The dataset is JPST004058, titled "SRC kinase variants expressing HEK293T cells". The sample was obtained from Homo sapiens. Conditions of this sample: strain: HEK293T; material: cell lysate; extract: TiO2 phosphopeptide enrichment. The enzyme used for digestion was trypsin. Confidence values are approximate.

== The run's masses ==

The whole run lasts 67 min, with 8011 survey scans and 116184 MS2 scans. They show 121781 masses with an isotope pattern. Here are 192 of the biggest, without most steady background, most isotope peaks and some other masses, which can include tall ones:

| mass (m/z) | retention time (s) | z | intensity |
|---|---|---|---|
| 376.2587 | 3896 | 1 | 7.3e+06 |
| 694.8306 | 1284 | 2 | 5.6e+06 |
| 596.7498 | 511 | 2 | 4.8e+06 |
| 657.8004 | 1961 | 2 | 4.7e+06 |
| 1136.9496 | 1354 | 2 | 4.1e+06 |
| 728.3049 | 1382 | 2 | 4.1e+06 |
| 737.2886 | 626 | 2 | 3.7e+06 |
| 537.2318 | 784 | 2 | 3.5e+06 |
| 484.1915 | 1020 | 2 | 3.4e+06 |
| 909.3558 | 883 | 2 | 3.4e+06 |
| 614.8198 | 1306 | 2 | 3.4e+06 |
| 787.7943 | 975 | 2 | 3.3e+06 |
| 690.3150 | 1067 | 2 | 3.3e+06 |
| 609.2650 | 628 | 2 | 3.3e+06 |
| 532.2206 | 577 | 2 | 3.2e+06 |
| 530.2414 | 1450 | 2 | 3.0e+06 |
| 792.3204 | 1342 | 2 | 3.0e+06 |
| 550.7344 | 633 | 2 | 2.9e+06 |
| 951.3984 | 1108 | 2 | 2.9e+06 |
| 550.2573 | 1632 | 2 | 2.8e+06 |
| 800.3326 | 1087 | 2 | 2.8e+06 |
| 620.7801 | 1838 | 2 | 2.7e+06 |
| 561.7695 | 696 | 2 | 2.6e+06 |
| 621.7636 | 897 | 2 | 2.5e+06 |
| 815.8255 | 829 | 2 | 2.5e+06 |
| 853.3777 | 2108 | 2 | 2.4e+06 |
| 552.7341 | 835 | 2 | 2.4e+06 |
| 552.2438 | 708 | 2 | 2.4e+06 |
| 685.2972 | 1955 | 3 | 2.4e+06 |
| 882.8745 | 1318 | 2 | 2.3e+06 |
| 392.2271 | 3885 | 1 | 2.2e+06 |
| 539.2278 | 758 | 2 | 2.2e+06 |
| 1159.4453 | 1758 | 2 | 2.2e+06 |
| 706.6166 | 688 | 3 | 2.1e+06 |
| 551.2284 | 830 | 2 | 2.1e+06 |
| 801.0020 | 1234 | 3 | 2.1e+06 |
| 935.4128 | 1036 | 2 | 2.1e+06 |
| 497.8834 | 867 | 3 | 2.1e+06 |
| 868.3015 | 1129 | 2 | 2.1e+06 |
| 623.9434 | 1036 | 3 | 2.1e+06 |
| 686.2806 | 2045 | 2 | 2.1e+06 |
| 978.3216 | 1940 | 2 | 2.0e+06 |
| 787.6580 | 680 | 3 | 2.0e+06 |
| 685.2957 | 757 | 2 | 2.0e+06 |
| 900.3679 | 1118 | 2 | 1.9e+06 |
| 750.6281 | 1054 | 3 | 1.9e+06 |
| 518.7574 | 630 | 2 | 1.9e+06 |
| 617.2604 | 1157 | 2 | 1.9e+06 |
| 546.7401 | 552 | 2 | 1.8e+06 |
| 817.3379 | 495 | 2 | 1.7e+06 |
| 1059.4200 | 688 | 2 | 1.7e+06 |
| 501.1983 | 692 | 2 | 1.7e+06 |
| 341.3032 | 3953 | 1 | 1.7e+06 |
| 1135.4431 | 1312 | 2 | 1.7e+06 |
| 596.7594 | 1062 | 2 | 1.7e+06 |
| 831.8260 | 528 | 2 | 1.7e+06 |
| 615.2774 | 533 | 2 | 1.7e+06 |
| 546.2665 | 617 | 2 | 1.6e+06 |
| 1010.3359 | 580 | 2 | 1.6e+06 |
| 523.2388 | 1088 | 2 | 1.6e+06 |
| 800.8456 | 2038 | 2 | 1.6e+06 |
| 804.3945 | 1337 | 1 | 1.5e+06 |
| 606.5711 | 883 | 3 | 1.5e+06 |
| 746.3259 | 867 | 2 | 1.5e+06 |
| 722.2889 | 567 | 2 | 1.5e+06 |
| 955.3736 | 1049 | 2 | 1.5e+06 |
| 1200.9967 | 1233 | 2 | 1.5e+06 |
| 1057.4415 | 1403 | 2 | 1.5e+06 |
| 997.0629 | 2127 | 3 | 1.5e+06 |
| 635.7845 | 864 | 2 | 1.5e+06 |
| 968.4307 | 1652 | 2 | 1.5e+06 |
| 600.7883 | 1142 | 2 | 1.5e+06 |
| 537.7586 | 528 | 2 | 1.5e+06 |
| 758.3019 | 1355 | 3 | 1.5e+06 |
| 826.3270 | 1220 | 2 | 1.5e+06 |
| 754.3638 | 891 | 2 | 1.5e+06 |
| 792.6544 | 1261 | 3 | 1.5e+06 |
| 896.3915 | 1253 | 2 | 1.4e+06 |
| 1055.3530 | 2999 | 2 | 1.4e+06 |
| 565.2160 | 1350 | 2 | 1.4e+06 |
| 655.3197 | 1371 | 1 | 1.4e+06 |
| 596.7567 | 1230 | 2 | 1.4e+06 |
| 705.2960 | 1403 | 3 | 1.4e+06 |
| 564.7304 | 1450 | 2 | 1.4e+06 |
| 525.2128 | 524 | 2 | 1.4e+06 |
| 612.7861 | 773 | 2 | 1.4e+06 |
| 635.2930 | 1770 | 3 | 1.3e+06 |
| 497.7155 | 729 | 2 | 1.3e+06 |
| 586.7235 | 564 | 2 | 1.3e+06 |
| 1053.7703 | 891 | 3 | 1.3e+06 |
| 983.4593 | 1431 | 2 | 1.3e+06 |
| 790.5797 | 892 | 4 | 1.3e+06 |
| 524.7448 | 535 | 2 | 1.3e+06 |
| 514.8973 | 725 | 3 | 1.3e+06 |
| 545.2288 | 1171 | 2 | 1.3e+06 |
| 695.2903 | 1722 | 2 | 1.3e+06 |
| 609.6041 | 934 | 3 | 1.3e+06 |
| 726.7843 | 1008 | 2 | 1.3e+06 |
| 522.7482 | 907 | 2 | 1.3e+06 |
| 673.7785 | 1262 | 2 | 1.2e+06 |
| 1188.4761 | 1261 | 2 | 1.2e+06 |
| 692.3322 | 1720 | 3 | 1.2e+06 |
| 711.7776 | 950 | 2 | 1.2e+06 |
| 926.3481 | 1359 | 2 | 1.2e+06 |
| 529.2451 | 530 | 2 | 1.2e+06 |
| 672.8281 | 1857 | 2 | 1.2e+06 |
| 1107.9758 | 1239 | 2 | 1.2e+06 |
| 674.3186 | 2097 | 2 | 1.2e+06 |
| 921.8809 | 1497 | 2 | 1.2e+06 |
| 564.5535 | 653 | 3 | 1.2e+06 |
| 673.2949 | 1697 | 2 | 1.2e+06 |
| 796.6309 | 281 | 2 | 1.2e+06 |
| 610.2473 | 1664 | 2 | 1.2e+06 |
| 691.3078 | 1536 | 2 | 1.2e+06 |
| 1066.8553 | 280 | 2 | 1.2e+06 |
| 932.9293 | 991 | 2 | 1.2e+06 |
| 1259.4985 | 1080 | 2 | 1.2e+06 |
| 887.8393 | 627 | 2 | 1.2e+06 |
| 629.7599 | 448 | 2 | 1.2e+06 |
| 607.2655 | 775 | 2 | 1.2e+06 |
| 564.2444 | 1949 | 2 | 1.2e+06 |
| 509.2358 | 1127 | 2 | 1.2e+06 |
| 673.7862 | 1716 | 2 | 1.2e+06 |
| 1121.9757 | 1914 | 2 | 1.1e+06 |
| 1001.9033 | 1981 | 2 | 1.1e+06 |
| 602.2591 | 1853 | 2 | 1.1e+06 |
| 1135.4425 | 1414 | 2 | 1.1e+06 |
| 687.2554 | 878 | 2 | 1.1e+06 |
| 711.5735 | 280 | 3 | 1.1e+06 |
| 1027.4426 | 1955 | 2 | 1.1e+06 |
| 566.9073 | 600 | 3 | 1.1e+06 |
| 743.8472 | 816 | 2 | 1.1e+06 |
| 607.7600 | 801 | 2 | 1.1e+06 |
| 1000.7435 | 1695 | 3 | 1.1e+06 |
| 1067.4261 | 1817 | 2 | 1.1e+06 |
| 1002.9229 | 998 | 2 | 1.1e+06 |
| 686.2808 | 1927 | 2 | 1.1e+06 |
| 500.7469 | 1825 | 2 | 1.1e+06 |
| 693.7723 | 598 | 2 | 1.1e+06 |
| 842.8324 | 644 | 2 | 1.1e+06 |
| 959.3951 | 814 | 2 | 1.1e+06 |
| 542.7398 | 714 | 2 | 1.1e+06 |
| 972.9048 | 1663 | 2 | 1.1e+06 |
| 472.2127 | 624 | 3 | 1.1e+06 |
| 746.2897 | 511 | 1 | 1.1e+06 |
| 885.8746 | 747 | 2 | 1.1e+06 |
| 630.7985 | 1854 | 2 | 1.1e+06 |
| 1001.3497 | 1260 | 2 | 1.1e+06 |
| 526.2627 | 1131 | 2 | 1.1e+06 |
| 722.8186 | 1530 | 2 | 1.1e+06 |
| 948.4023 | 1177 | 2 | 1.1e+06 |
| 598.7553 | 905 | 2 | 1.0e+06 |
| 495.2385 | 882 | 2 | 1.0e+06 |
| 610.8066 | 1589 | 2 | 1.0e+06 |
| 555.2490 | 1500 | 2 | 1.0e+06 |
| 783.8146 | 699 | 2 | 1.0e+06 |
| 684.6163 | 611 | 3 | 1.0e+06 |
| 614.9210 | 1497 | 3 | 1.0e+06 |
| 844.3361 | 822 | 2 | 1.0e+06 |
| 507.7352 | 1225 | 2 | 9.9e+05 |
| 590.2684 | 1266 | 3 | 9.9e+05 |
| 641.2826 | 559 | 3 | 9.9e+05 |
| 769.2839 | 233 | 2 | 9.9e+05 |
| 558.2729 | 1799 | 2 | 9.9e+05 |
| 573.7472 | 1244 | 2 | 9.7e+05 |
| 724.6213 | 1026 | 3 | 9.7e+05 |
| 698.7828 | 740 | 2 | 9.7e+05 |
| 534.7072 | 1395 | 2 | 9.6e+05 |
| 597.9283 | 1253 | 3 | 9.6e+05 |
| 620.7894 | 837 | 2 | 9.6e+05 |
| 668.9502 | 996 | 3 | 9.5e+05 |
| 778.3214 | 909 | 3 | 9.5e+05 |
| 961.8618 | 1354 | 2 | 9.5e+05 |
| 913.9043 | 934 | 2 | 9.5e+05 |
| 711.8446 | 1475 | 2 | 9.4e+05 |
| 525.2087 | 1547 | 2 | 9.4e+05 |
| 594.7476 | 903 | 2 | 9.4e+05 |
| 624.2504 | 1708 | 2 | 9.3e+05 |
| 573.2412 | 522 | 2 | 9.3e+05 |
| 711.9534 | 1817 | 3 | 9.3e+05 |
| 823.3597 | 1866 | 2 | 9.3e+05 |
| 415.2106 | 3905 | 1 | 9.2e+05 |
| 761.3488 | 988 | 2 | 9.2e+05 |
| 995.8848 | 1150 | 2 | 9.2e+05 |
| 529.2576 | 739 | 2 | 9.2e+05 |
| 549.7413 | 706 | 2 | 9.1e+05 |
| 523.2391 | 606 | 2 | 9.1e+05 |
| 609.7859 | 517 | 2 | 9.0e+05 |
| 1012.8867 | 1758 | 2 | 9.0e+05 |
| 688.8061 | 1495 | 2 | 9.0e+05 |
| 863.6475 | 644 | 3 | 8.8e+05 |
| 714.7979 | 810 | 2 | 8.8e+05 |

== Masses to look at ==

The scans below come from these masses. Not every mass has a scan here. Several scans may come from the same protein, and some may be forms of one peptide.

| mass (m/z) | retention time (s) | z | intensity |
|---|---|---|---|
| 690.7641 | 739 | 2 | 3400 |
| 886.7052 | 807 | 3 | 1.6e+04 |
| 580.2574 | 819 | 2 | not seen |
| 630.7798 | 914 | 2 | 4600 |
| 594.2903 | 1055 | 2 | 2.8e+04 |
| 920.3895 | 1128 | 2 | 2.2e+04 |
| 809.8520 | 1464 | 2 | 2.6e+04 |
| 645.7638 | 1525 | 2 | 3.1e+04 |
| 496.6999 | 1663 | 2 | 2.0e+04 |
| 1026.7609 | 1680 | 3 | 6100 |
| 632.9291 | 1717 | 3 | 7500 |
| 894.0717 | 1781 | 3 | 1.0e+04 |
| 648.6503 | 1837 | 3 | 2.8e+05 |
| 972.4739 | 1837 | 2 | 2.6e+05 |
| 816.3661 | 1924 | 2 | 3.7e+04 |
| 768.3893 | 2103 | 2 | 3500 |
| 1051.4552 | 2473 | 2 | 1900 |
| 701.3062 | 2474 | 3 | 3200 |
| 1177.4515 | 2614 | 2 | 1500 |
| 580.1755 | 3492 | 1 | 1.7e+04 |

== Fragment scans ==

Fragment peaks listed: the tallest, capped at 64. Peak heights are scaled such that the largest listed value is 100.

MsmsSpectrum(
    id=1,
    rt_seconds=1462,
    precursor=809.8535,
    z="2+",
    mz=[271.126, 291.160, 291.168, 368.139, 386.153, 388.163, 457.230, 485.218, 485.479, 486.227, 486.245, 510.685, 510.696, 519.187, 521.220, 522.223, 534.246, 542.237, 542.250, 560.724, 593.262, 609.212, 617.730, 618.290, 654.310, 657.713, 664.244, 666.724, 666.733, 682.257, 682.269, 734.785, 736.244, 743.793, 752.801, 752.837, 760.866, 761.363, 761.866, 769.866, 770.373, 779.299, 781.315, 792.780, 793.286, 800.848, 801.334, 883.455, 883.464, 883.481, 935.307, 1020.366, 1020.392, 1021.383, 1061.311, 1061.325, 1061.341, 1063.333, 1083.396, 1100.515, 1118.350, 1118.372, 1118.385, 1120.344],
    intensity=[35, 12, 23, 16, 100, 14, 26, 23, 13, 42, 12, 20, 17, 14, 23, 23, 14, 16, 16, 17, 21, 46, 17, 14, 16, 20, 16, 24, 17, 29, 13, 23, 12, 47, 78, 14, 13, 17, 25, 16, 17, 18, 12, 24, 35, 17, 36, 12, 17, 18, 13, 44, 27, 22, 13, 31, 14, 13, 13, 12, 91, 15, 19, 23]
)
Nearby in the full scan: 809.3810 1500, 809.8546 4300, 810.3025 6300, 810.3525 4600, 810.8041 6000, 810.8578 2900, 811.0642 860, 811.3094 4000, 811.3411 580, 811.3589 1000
Peak labels: y3 (519.187), b9-NH3++ (542.250), y5 (736.244), y11++ (752.837), prec-H3PO4++ (760.866), prec-H3PO4++ isotope (761.363), prec-H3PO4++ 2nd isotope (761.866), prec-H2O++ (800.848), prec-NH3++ (801.334), b7 (883.464), b9 (1100.515)
Potential peptides:
1) NLRQELEGC(+57.02)Y(+79.97)EK - fairly high
From: Angiomotin (AMOT, Q4VCS5)

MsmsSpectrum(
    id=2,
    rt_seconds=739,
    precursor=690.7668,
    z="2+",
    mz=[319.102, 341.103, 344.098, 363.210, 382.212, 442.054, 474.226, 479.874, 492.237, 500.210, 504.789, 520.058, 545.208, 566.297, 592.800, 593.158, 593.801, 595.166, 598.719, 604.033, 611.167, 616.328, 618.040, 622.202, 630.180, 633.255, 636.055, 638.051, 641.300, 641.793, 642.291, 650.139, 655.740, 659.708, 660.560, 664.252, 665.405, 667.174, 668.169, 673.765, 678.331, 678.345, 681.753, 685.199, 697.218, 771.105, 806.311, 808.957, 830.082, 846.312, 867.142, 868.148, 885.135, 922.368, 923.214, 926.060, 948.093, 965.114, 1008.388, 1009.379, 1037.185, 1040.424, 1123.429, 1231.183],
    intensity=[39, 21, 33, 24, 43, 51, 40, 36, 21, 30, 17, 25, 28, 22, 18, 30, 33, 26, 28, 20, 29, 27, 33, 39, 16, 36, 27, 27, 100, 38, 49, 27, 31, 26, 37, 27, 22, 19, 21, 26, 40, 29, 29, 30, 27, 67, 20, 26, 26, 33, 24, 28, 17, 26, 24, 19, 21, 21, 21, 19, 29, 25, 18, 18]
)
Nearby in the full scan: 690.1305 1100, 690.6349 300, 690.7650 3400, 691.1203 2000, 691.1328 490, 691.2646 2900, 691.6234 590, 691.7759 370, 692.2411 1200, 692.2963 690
Peak labels: y4-H2O (474.226), y4 (492.237), y6 (678.331), prec-H2O++ (681.753), b5-H2O (685.199), y8 (1008.388), y9 (1123.429)
Potential peptides:
1) EQDS(+79.97)YSVESEK - low
2) EQDSY(+79.97)SVESEK - low
From: Histone acetyltransferase KAT6A (KAT6A, Q92794)

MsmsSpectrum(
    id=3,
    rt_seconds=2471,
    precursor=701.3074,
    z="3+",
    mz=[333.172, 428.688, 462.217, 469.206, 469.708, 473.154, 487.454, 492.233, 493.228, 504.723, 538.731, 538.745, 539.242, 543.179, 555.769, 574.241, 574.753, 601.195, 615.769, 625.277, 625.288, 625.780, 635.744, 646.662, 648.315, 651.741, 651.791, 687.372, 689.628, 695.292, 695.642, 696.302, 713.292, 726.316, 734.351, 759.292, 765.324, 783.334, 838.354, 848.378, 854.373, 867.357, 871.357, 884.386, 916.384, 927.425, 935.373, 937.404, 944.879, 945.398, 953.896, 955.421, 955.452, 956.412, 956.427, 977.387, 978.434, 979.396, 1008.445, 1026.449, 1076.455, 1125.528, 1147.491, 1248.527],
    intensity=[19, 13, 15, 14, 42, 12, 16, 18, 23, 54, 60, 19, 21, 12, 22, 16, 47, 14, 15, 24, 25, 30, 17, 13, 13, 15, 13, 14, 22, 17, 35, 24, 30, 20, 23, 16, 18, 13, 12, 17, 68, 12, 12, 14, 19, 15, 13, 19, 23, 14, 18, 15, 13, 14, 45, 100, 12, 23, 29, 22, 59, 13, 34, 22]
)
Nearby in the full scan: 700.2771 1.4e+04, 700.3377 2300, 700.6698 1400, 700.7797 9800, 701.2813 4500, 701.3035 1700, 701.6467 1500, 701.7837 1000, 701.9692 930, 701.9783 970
Peak labels: y4 (492.233), y8++ (538.731), y9++ (574.241), Y(+79.97)ELD internal (601.195), y10-H2O++ (615.769), prec-H2O+++ (695.292), prec-NH3+++ (695.642), b7 (726.316), y6 (734.351), b8-H2O (765.324), b8 (783.334), b9 (854.373), y15-H2O++ (867.357), y16-NH3++ (916.384), a10 (927.425), b10-H2O (937.404), y17-NH3++ (944.879), b10 (955.421), y7 (977.387), b11-H2O (1008.445), b11 (1026.449), y8 (1076.455), b12 (1125.528), y9 (1147.491), y10 (1248.527)
Potential peptides:
1) PVGPEDMGATAVY(+79.97)ELDTEK - fairly high
From: E3 ubiquitin-protein ligase RNF113A (RNF113A, O15541)

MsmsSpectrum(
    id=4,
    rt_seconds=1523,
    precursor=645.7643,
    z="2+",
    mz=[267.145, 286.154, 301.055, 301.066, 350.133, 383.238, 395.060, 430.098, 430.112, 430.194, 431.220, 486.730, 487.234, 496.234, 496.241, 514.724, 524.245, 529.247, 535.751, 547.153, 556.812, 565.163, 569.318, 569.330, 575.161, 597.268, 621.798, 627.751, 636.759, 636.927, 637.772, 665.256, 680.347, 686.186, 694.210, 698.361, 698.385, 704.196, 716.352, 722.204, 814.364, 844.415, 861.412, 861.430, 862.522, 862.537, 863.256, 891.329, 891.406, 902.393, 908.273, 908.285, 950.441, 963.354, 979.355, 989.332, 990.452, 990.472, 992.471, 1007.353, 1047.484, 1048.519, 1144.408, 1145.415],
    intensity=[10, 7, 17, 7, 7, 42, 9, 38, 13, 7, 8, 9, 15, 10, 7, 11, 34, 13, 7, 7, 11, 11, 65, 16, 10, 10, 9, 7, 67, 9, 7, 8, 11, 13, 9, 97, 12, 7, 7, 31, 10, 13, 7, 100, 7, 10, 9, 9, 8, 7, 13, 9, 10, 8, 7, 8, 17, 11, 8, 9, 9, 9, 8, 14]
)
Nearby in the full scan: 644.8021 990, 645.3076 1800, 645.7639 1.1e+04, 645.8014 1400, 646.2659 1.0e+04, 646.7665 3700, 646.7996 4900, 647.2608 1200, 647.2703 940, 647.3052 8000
Peak labels: y2-NH3 (267.145), WV internal (286.154), b2 (301.055), GEY internal (350.133), y3 (383.238), b3 (430.098), y6++ (431.220), y7-H2O++ (486.730), y8++ (524.245), y4 (569.318), prec-H2O++ (636.759), y5-H2O (680.347), a5 (694.210), y5 (698.361), b5-H2O (704.196), b5 (722.204), y6 (861.430), b6 (908.285), a7 (979.355), b7-H2O (989.332), y7 (990.472), b7 (1007.353), y8 (1047.484), b8 (1144.408)
Potential peptides:
1) Y(+79.97)GEYEWVHK - high
From: Ribosome production factor 1 (RPF1, Q9H9Y2)

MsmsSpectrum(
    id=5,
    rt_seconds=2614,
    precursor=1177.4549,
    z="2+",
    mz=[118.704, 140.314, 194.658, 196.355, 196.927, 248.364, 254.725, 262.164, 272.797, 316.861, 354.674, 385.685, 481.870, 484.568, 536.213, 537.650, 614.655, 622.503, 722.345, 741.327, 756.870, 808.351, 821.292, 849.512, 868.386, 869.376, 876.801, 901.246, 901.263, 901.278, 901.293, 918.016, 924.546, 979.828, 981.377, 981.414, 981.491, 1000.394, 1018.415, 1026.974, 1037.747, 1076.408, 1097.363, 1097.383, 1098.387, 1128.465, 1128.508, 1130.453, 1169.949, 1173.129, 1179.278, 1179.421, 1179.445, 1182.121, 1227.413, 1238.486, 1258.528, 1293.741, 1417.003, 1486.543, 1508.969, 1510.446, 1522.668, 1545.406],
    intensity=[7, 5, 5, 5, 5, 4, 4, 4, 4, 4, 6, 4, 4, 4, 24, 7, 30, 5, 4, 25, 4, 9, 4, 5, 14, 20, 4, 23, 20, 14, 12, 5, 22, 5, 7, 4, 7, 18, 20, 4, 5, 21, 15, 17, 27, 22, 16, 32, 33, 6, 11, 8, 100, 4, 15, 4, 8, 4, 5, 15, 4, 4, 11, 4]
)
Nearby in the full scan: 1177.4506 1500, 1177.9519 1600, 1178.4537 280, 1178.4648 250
Peak labels: y6 (901.263), y8 (1097.383), b9 (1128.465), y11 (1486.543), b13-H2O (1522.668)
Potential peptides:
1) GFFIC(+57.02)DQPYEPVSPY(+79.97)S(+79.97)C(+57.02)K - very low
2) GFFIC(+57.02)DQPYEPVS(+79.97)PY(+79.97)SC(+57.02)K - very low
3) GFFIC(+57.02)DQPYEPVS(+79.97)PYS(+79.97)C(+57.02)K - very low
From: Bifunctional glutamate/proline--tRNA ligase (EPRS1, P07814), if the peptide is right

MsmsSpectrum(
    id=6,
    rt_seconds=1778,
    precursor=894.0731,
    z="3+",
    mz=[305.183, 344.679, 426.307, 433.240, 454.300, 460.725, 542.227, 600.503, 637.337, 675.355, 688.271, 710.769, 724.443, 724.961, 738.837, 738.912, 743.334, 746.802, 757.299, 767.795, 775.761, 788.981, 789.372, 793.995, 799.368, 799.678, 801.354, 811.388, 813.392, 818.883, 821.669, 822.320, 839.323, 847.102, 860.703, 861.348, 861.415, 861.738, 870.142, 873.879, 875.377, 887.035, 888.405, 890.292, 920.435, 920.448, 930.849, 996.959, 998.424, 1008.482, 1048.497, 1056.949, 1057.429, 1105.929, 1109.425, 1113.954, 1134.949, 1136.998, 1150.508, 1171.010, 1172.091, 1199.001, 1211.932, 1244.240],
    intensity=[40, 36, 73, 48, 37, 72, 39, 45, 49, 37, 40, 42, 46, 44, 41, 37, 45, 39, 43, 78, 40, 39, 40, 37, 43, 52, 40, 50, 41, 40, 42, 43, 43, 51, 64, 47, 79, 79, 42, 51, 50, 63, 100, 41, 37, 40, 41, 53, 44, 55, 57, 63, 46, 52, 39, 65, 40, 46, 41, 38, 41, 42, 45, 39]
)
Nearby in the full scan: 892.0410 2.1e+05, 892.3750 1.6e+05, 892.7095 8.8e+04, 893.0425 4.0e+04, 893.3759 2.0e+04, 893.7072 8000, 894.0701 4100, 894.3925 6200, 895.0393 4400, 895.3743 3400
Peak labels: a5 (426.307), b5 (454.300), y9++ (542.227), b8 (813.392), prec-H3PO4+++ (861.415), prec-NH3+++ (888.405), y20++ (1113.954), y22++ (1199.001)
Potential peptides:
1) LGLGLDDESNNQQAAATQS(+79.97)PGDSRR - low
2) LGLGLDDESNNQQAAATQSPGDS(+79.97)RR - very low
From: Histone acetyltransferase p300 (EP300, Q09472), if the peptide is right

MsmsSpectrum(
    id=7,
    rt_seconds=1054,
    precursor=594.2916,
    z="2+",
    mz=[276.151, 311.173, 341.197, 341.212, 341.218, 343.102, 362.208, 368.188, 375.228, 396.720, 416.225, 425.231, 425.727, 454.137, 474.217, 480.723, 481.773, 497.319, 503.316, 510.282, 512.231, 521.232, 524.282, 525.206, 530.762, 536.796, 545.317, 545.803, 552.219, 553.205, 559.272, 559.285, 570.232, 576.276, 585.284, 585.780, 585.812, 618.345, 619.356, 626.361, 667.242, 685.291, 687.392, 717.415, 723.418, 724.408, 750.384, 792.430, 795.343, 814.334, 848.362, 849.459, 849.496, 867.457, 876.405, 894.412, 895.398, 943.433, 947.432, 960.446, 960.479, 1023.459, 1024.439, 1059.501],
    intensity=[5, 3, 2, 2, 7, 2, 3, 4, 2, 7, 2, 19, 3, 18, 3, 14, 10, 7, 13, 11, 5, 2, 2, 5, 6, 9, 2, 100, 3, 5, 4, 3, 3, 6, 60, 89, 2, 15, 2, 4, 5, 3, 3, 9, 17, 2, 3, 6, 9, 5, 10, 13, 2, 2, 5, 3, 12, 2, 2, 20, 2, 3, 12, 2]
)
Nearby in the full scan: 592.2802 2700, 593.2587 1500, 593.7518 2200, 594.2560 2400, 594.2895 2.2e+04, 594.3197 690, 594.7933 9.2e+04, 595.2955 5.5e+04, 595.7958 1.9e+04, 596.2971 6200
Peak labels: y2 (276.151), VY(+79.97) internal (343.102), y3 (375.228), b3-NH3 (454.137), y7++ (480.723), y4 (503.316), b8-H2O++ (512.231), b8++ (521.232), b4-H2O (552.219), b4-NH3 (553.205), b4 (570.232), prec-H2O++ (585.284), prec-NH3++ (585.780), y5 (618.345), b5-H2O (667.242), y6 (717.415), b6-H2O (795.343), b7-H2O (894.412), b7-NH3 (895.398), y7-NH3 (943.433), y7 (960.446), b8-H2O (1023.459), b8-NH3 (1024.439), y8 (1059.501)
Potential peptides:
1) QVY(+79.97)VDKVEK - high
From: Angiomotin (AMOT, Q4VCS5)

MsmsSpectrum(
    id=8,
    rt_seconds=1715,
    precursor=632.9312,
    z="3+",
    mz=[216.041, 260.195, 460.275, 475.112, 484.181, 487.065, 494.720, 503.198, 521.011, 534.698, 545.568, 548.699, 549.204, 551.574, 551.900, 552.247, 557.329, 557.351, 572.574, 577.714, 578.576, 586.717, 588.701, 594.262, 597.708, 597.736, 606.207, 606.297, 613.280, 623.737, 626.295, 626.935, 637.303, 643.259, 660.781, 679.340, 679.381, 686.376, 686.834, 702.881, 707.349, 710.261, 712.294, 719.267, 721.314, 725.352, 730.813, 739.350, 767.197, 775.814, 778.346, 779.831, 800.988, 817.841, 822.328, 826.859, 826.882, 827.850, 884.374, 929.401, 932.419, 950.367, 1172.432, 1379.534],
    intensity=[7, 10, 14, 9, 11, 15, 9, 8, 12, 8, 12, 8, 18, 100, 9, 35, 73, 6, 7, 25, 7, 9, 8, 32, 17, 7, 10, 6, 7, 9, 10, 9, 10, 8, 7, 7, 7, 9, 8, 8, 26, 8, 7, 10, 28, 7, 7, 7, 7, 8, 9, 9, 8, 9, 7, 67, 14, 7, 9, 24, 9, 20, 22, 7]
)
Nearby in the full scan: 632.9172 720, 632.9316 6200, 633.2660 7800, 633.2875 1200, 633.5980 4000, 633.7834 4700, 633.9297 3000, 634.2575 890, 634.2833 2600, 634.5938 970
Peak labels: immonium Y(ph) (216.041), y2 (260.195), y4 (460.275), Y(+79.97)Y(+79.97) internal (487.065), y12+++ (551.574), y5 (557.329), y8-H2O++ (577.714), y8++ (586.717), b5-H2O (594.262), b8-NH3++ (597.708), b8++ (606.207), prec-H2O+++ (626.935), y9++ (643.259), y6 (686.376), b6-H2O (707.349), b10-H2O++ (710.261), y10-H2O++ (712.294), b10++ (719.267), y10++ (721.314), b6 (725.352), y11++ (778.346), y12-H2O++ (817.841), y12++ (826.859), y13++ (884.374), y7 (929.401), b7-H2O (950.367), y8 (1172.432)
Potential peptides:
1) EDPNRLY(+79.97)Y(+79.97)EPAELK - high
From: Phosphorylase b kinase regulatory subunit alpha, skeletal muscle isoform (PHKA1, P46020)

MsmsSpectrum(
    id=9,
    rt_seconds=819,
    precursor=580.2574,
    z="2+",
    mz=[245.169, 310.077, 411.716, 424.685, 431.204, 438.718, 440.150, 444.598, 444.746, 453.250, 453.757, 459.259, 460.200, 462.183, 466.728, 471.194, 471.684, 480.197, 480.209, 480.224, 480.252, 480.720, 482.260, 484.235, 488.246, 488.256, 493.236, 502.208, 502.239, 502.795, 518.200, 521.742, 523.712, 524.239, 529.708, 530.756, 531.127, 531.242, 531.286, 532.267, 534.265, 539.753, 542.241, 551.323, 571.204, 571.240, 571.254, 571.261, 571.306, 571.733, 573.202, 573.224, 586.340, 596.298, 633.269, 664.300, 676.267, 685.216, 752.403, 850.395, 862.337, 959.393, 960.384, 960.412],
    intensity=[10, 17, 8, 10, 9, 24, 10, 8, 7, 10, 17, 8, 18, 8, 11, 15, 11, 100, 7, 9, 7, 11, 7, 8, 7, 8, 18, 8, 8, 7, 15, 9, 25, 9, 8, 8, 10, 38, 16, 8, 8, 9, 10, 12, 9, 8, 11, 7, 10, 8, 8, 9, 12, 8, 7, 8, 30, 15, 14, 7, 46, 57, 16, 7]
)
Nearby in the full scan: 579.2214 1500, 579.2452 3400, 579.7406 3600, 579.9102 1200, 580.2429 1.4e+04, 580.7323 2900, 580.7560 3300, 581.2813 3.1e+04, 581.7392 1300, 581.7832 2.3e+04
Peak labels: y8-H2O++ (471.194), y8-NH3++ (471.684), y8++ (480.197), b5 (484.235), y3 (518.200), y9++ (523.712), prec-H2O++ (571.254), b6 (571.261), prec-NH3++ (571.733), y5 (676.267), y7 (862.337), y8 (959.393)
Potential peptides:
1) LSPGESAY(+79.97)QK - high
From: Phostensin (PPP1R18, Q6NYC8)

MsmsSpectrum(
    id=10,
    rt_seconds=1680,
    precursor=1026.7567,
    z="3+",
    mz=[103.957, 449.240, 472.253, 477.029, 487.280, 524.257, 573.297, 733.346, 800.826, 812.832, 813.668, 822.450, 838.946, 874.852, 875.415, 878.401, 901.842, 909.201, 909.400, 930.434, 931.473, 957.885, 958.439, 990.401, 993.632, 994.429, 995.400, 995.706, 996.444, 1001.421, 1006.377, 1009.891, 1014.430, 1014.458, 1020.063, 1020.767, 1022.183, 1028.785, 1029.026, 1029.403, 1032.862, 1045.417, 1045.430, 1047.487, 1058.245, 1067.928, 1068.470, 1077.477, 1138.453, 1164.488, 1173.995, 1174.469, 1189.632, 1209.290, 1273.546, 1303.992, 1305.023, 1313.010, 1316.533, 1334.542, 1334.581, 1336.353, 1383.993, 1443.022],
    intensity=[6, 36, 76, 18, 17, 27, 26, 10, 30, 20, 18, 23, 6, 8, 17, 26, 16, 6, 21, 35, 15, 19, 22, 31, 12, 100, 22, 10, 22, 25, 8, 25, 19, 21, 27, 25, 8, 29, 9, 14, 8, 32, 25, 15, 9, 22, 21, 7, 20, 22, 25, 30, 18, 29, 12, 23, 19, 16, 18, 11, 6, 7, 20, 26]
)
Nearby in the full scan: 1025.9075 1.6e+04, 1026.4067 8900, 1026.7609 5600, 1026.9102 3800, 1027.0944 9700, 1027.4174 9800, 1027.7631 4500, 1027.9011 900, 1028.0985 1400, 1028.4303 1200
Peak labels: y4 (472.253), y5 (573.297), y8 (875.415), b17++ (957.885), b18++ (1001.421), prec-H2O+++ (1020.767), y10 (1077.477), y11 (1164.488), b24++ (1303.992)
Potential peptides:
1) LS(+79.97)HEDDHILEDAGSSDISSDAAC(+57.02)TNPNK - very low
2) LSHEDDHILEDAGSS(+79.97)DISSDAAC(+57.02)TNPNK - very low
3) LSHEDDHILEDAGS(+79.97)SDISSDAAC(+57.02)TNPNK - very low
From: PHD finger protein 3 (PHF3, Q92576), if the peptide is right

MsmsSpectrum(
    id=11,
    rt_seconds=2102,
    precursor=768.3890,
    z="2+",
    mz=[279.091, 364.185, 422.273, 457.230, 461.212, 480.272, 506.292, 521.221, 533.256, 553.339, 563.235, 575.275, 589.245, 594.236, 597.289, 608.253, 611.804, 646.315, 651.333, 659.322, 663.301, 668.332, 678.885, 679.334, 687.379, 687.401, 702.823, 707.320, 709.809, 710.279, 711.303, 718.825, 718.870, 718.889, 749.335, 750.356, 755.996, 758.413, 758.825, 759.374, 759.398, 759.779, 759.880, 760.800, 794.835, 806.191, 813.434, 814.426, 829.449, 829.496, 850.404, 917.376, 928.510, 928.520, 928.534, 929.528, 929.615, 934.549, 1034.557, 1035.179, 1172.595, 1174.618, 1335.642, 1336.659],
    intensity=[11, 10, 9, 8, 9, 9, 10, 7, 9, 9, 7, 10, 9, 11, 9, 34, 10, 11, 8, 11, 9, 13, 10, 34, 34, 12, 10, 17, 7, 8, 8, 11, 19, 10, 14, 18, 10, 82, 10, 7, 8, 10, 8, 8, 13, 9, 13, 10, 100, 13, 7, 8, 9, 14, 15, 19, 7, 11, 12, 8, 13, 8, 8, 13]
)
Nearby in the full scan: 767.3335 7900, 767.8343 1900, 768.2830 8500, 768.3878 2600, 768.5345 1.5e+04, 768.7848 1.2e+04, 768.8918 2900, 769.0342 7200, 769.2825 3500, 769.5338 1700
Peak labels: b3 (364.185), b4-H2O (461.212), LYDE internal (521.221), b5 (608.253), y12-H2O++ (659.322), y12++ (668.332), y6 (687.379), b6 (707.320), y7 (758.413), prec-H2O++ (759.374), prec-NH3++ (759.880), y8 (829.449), y9 (928.520), y11 (1172.595), y12 (1335.642)
Potential peptides:
1) SLYDEVAAQGEVVR - fairly high
From: Bifunctional glutamate/proline--tRNA ligase (EPRS1, P07814)

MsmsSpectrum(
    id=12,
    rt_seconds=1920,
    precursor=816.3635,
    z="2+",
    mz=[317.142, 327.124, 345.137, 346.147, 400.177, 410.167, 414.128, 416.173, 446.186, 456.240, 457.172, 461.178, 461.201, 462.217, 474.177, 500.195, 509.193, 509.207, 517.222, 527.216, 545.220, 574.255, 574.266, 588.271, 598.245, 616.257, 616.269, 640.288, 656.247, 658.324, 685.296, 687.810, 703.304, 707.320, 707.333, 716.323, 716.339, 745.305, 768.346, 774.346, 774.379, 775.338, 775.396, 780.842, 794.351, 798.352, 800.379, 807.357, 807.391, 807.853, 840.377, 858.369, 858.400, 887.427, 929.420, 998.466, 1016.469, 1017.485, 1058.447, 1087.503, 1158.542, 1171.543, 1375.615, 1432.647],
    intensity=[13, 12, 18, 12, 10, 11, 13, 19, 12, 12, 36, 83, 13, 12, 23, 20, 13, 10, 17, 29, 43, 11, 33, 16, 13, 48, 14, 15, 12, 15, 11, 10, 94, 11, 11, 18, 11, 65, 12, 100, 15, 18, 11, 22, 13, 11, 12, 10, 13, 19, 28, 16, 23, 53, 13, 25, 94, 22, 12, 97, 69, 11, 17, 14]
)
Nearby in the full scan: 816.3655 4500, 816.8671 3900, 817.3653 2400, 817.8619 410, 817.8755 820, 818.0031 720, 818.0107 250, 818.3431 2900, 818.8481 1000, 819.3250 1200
Peak labels: a4 (317.142), b4-H2O (327.124), b4 (345.137), a5 (446.186), y3 (461.178), b5 (474.177), a6 (517.222), b6-H2O (527.216), b6 (545.220), y4 (574.266), b7-H2O (598.245), b7 (616.257), y5-H2O (685.296), y12++ (687.810), y5 (703.304), y13-H2O++ (707.320), y13++ (716.323), b8 (745.305), y6 (774.346), y14++ (780.842), prec-H2O++ (807.357), prec-NH3++ (807.853), b9-H2O (840.377), b9 (858.369), y7 (887.427), b10 (929.420), y8-H2O (998.466), y8 (1016.469), b11 (1058.447), y9 (1087.503), y10 (1158.542), b12 (1171.543)
Potential peptides:
1) AEGSEAAELAEIY(+79.97)AK - high
From: ATP-binding cassette sub-family F member 3 (ABCF3, Q9NUQ8)

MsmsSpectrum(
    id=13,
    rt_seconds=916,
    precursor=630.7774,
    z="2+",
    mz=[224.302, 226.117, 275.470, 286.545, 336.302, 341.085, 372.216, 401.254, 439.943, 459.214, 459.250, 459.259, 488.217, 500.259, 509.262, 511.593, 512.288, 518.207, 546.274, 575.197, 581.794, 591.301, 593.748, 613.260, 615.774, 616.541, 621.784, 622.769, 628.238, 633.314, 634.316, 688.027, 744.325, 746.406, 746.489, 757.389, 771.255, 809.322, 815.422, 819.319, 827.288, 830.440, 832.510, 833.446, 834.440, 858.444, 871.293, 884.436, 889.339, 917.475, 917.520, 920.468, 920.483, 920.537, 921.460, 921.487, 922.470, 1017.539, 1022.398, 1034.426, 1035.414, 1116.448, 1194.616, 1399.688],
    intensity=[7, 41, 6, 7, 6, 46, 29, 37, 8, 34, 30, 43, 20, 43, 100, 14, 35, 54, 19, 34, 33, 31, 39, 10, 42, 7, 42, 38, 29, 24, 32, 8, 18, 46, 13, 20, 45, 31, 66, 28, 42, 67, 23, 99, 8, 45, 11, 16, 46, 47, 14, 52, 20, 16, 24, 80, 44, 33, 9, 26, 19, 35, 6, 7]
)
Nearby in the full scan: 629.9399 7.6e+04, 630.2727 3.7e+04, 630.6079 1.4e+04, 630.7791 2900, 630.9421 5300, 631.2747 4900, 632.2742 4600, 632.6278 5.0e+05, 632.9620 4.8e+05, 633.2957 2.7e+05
Peak labels: b2 (341.085), y4 (459.259), y10-H2O++ (500.259), y10++ (509.262), prec-H3PO4++ (581.794), prec-H2O++ (621.784), b5 (628.238), y6 (633.314), y7 (746.406), y8-H2O (815.422), y8 (833.446), b8 (889.339), y9 (920.468), y10 (1017.539)
Potential peptides:
1) Y(+79.97)PSSISSSPQK - high
From: Ubiquitin-associated protein 2-like (UBAP2L, Q14157)

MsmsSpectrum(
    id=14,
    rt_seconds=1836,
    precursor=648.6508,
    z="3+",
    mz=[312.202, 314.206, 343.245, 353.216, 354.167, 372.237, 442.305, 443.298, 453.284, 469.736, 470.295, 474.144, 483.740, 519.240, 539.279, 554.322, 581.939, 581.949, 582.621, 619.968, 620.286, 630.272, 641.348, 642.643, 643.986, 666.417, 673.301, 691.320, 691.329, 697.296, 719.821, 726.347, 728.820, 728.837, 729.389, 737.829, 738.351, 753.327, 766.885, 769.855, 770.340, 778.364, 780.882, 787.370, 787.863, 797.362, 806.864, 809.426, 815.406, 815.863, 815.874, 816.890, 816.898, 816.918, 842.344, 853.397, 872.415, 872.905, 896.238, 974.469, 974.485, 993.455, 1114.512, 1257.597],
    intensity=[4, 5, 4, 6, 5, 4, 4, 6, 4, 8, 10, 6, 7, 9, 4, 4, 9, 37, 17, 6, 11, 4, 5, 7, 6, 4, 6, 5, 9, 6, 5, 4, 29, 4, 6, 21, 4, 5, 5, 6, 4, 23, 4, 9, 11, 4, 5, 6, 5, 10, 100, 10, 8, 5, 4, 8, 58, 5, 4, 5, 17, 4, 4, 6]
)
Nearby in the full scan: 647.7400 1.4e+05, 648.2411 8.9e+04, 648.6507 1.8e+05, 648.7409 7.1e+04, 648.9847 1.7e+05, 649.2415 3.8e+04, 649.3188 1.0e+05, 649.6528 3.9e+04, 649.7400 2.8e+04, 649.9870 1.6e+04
Peak labels: b3 (314.206), b4-H2O (353.216), a5 (442.305), b5 (470.295), y5 (519.240), y16+++ (581.949), y6 (620.286), prec-H2O+++ (642.643), y12++ (673.301), y7 (691.329), y13-H2O++ (728.820), y13++ (737.829), y8 (778.364), y14++ (787.370), y15-H2O++ (806.864), y15++ (815.874), y16++ (872.415), y10 (974.485)
Potential peptides:
1) SLIGVEY(+79.97)KPVSATGAEDK - high
From: Bifunctional glutamate/proline--tRNA ligase (EPRS1, P07814)

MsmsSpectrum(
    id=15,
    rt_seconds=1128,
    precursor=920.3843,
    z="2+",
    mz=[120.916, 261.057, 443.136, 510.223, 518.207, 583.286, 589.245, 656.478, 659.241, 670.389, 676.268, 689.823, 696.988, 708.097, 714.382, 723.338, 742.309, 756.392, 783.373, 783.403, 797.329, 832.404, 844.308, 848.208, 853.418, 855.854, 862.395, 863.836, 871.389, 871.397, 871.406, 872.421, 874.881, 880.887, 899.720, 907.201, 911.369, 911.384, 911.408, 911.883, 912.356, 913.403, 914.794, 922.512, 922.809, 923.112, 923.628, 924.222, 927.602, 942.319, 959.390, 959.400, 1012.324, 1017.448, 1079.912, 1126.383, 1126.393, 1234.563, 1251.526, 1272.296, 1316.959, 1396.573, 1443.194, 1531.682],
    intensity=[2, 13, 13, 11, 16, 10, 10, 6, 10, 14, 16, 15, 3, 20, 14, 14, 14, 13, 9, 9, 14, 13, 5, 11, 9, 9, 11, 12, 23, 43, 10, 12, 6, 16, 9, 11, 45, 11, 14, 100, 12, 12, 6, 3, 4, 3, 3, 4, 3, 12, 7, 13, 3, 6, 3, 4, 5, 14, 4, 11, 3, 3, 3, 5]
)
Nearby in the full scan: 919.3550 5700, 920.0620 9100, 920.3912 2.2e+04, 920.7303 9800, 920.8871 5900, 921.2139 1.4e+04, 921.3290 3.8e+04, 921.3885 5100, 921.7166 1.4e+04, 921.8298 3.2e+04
Relative to scan 9, the neutral mass is about 680.25 Da heavier. The peaks in common include scan 9's y3, y5 and y8. Moved by the same mass: that scan's b6 to 1251.526 (b11 here).
Peak labels: AY(+79.97)Q internal (443.136), y3 (518.207), b5-H2O (583.286), y4 (589.245), y5-NH3 (659.241), y5 (676.268), b6 (714.382), b7-H3PO4 (783.403), y13-H2O++ (797.329), y7-H2O (844.308), y14++ (855.854), prec-H3PO4++ (871.397), prec-H2O++ (911.369), prec-NH3++ (911.883), y8 (959.390), b9-H2O (1017.448), y9 (1126.383), b11 (1251.526)
Potential peptides:
1) EVESRLS(+79.97)PGESAY(+79.97)QK - fairly high
From: Phostensin (PPP1R18, Q6NYC8)

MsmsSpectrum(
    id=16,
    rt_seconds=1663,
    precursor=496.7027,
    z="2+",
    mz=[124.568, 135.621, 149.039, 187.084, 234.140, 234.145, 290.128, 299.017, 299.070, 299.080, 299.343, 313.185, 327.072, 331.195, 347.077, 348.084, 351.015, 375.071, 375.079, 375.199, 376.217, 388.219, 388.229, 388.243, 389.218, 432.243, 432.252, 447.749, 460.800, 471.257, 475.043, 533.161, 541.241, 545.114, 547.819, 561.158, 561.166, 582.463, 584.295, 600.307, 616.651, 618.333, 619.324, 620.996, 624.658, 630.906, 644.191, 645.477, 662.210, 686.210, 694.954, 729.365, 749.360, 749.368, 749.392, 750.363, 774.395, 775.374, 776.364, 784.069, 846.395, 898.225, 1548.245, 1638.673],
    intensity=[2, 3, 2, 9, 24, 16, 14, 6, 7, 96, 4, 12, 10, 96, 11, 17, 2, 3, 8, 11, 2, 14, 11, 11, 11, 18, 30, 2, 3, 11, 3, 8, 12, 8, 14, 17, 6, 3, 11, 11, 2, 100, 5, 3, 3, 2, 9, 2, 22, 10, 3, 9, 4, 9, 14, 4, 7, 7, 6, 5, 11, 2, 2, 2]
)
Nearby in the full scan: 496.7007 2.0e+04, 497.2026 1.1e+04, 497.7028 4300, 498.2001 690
Peak labels: y2 (234.145), y3-H2O (313.185), y3 (331.195), a2 (347.077), b2 (375.079), y4 (432.243), a3 (533.161), b3 (561.158), y5-H2O (600.307), y5 (618.333), b4-H2O (644.191), b4 (662.210), y6 (749.368)
Potential peptides:
1) Y(+79.97)MWTPSK - high
From: PHD finger protein 3 (PHF3, Q92576)

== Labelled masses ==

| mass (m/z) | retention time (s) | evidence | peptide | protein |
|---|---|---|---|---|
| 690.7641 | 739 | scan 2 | EQDS(+79.97)YSVESEK (site uncertain) | KAT6A |
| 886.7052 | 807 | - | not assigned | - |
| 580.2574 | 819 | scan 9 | LSPGESAY(+79.97)QK | PPP1R18 |
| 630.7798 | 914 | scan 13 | Y(+79.97)PSSISSSPQK | UBAP2L |
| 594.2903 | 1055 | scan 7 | QVY(+79.97)VDKVEK | AMOT |
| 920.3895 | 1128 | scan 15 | EVESRLS(+79.97)PGESAY(+79.97)QK | PPP1R18 |
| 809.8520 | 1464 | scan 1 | NLRQELEGC(+57.02)Y(+79.97)EK | AMOT |
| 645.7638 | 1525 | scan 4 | Y(+79.97)GEYEWVHK | RPF1 |
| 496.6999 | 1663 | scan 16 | Y(+79.97)MWTPSK | PHF3 |
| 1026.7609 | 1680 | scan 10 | LS(+79.97)HEDDHILEDAGSSDISSDAAC(+57.02)TNPNK (only a guess) | PHF3, if the peptide is right |
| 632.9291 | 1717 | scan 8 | EDPNRLY(+79.97)Y(+79.97)EPAELK | PHKA1 |
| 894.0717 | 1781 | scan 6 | LGLGLDDESNNQQAAATQS(+79.97)PGDSRR (only a guess) | EP300, if the peptide is right |
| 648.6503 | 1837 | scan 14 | SLIGVEY(+79.97)KPVSATGAEDK | EPRS1 |
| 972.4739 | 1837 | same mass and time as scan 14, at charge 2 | SLIGVEY(+79.97)KPVSATGAEDK | EPRS1 |
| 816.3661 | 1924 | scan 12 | AEGSEAAELAEIY(+79.97)AK | ABCF3 |
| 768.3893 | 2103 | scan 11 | SLYDEVAAQGEVVR | EPRS1 |
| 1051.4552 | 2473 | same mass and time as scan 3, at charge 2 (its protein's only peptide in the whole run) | PVGPEDMGATAVY(+79.97)ELDTEK | RNF113A (rests on one peptide) |
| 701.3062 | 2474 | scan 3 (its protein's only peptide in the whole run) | PVGPEDMGATAVY(+79.97)ELDTEK | RNF113A (rests on one peptide) |
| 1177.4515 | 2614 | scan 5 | GFFIC(+57.02)DQPYEPVSPY(+79.97)S(+79.97)C(+57.02)K (only a guess) | EPRS1, if the peptide is right |
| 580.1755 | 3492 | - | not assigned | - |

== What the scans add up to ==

- Scans 1 and 7: 2 peptides of Angiomotin (AMOT, Q4VCS5). These scans cover residues 447-458 and 597-605 of its 1084 residues.
- Scans 9 and 15: 2 peptides of Phostensin (PPP1R18, Q6NYC8). These scans cover residues 218-232 of its 613 residues.
- Scans 11 and 14: 2 peptides of Bifunctional glutamate/proline--tRNA ligase (EPRS1, P07814). These scans cover residues 825-838 and 944-961 of its 1512 residues. Scan 5 may belong here too.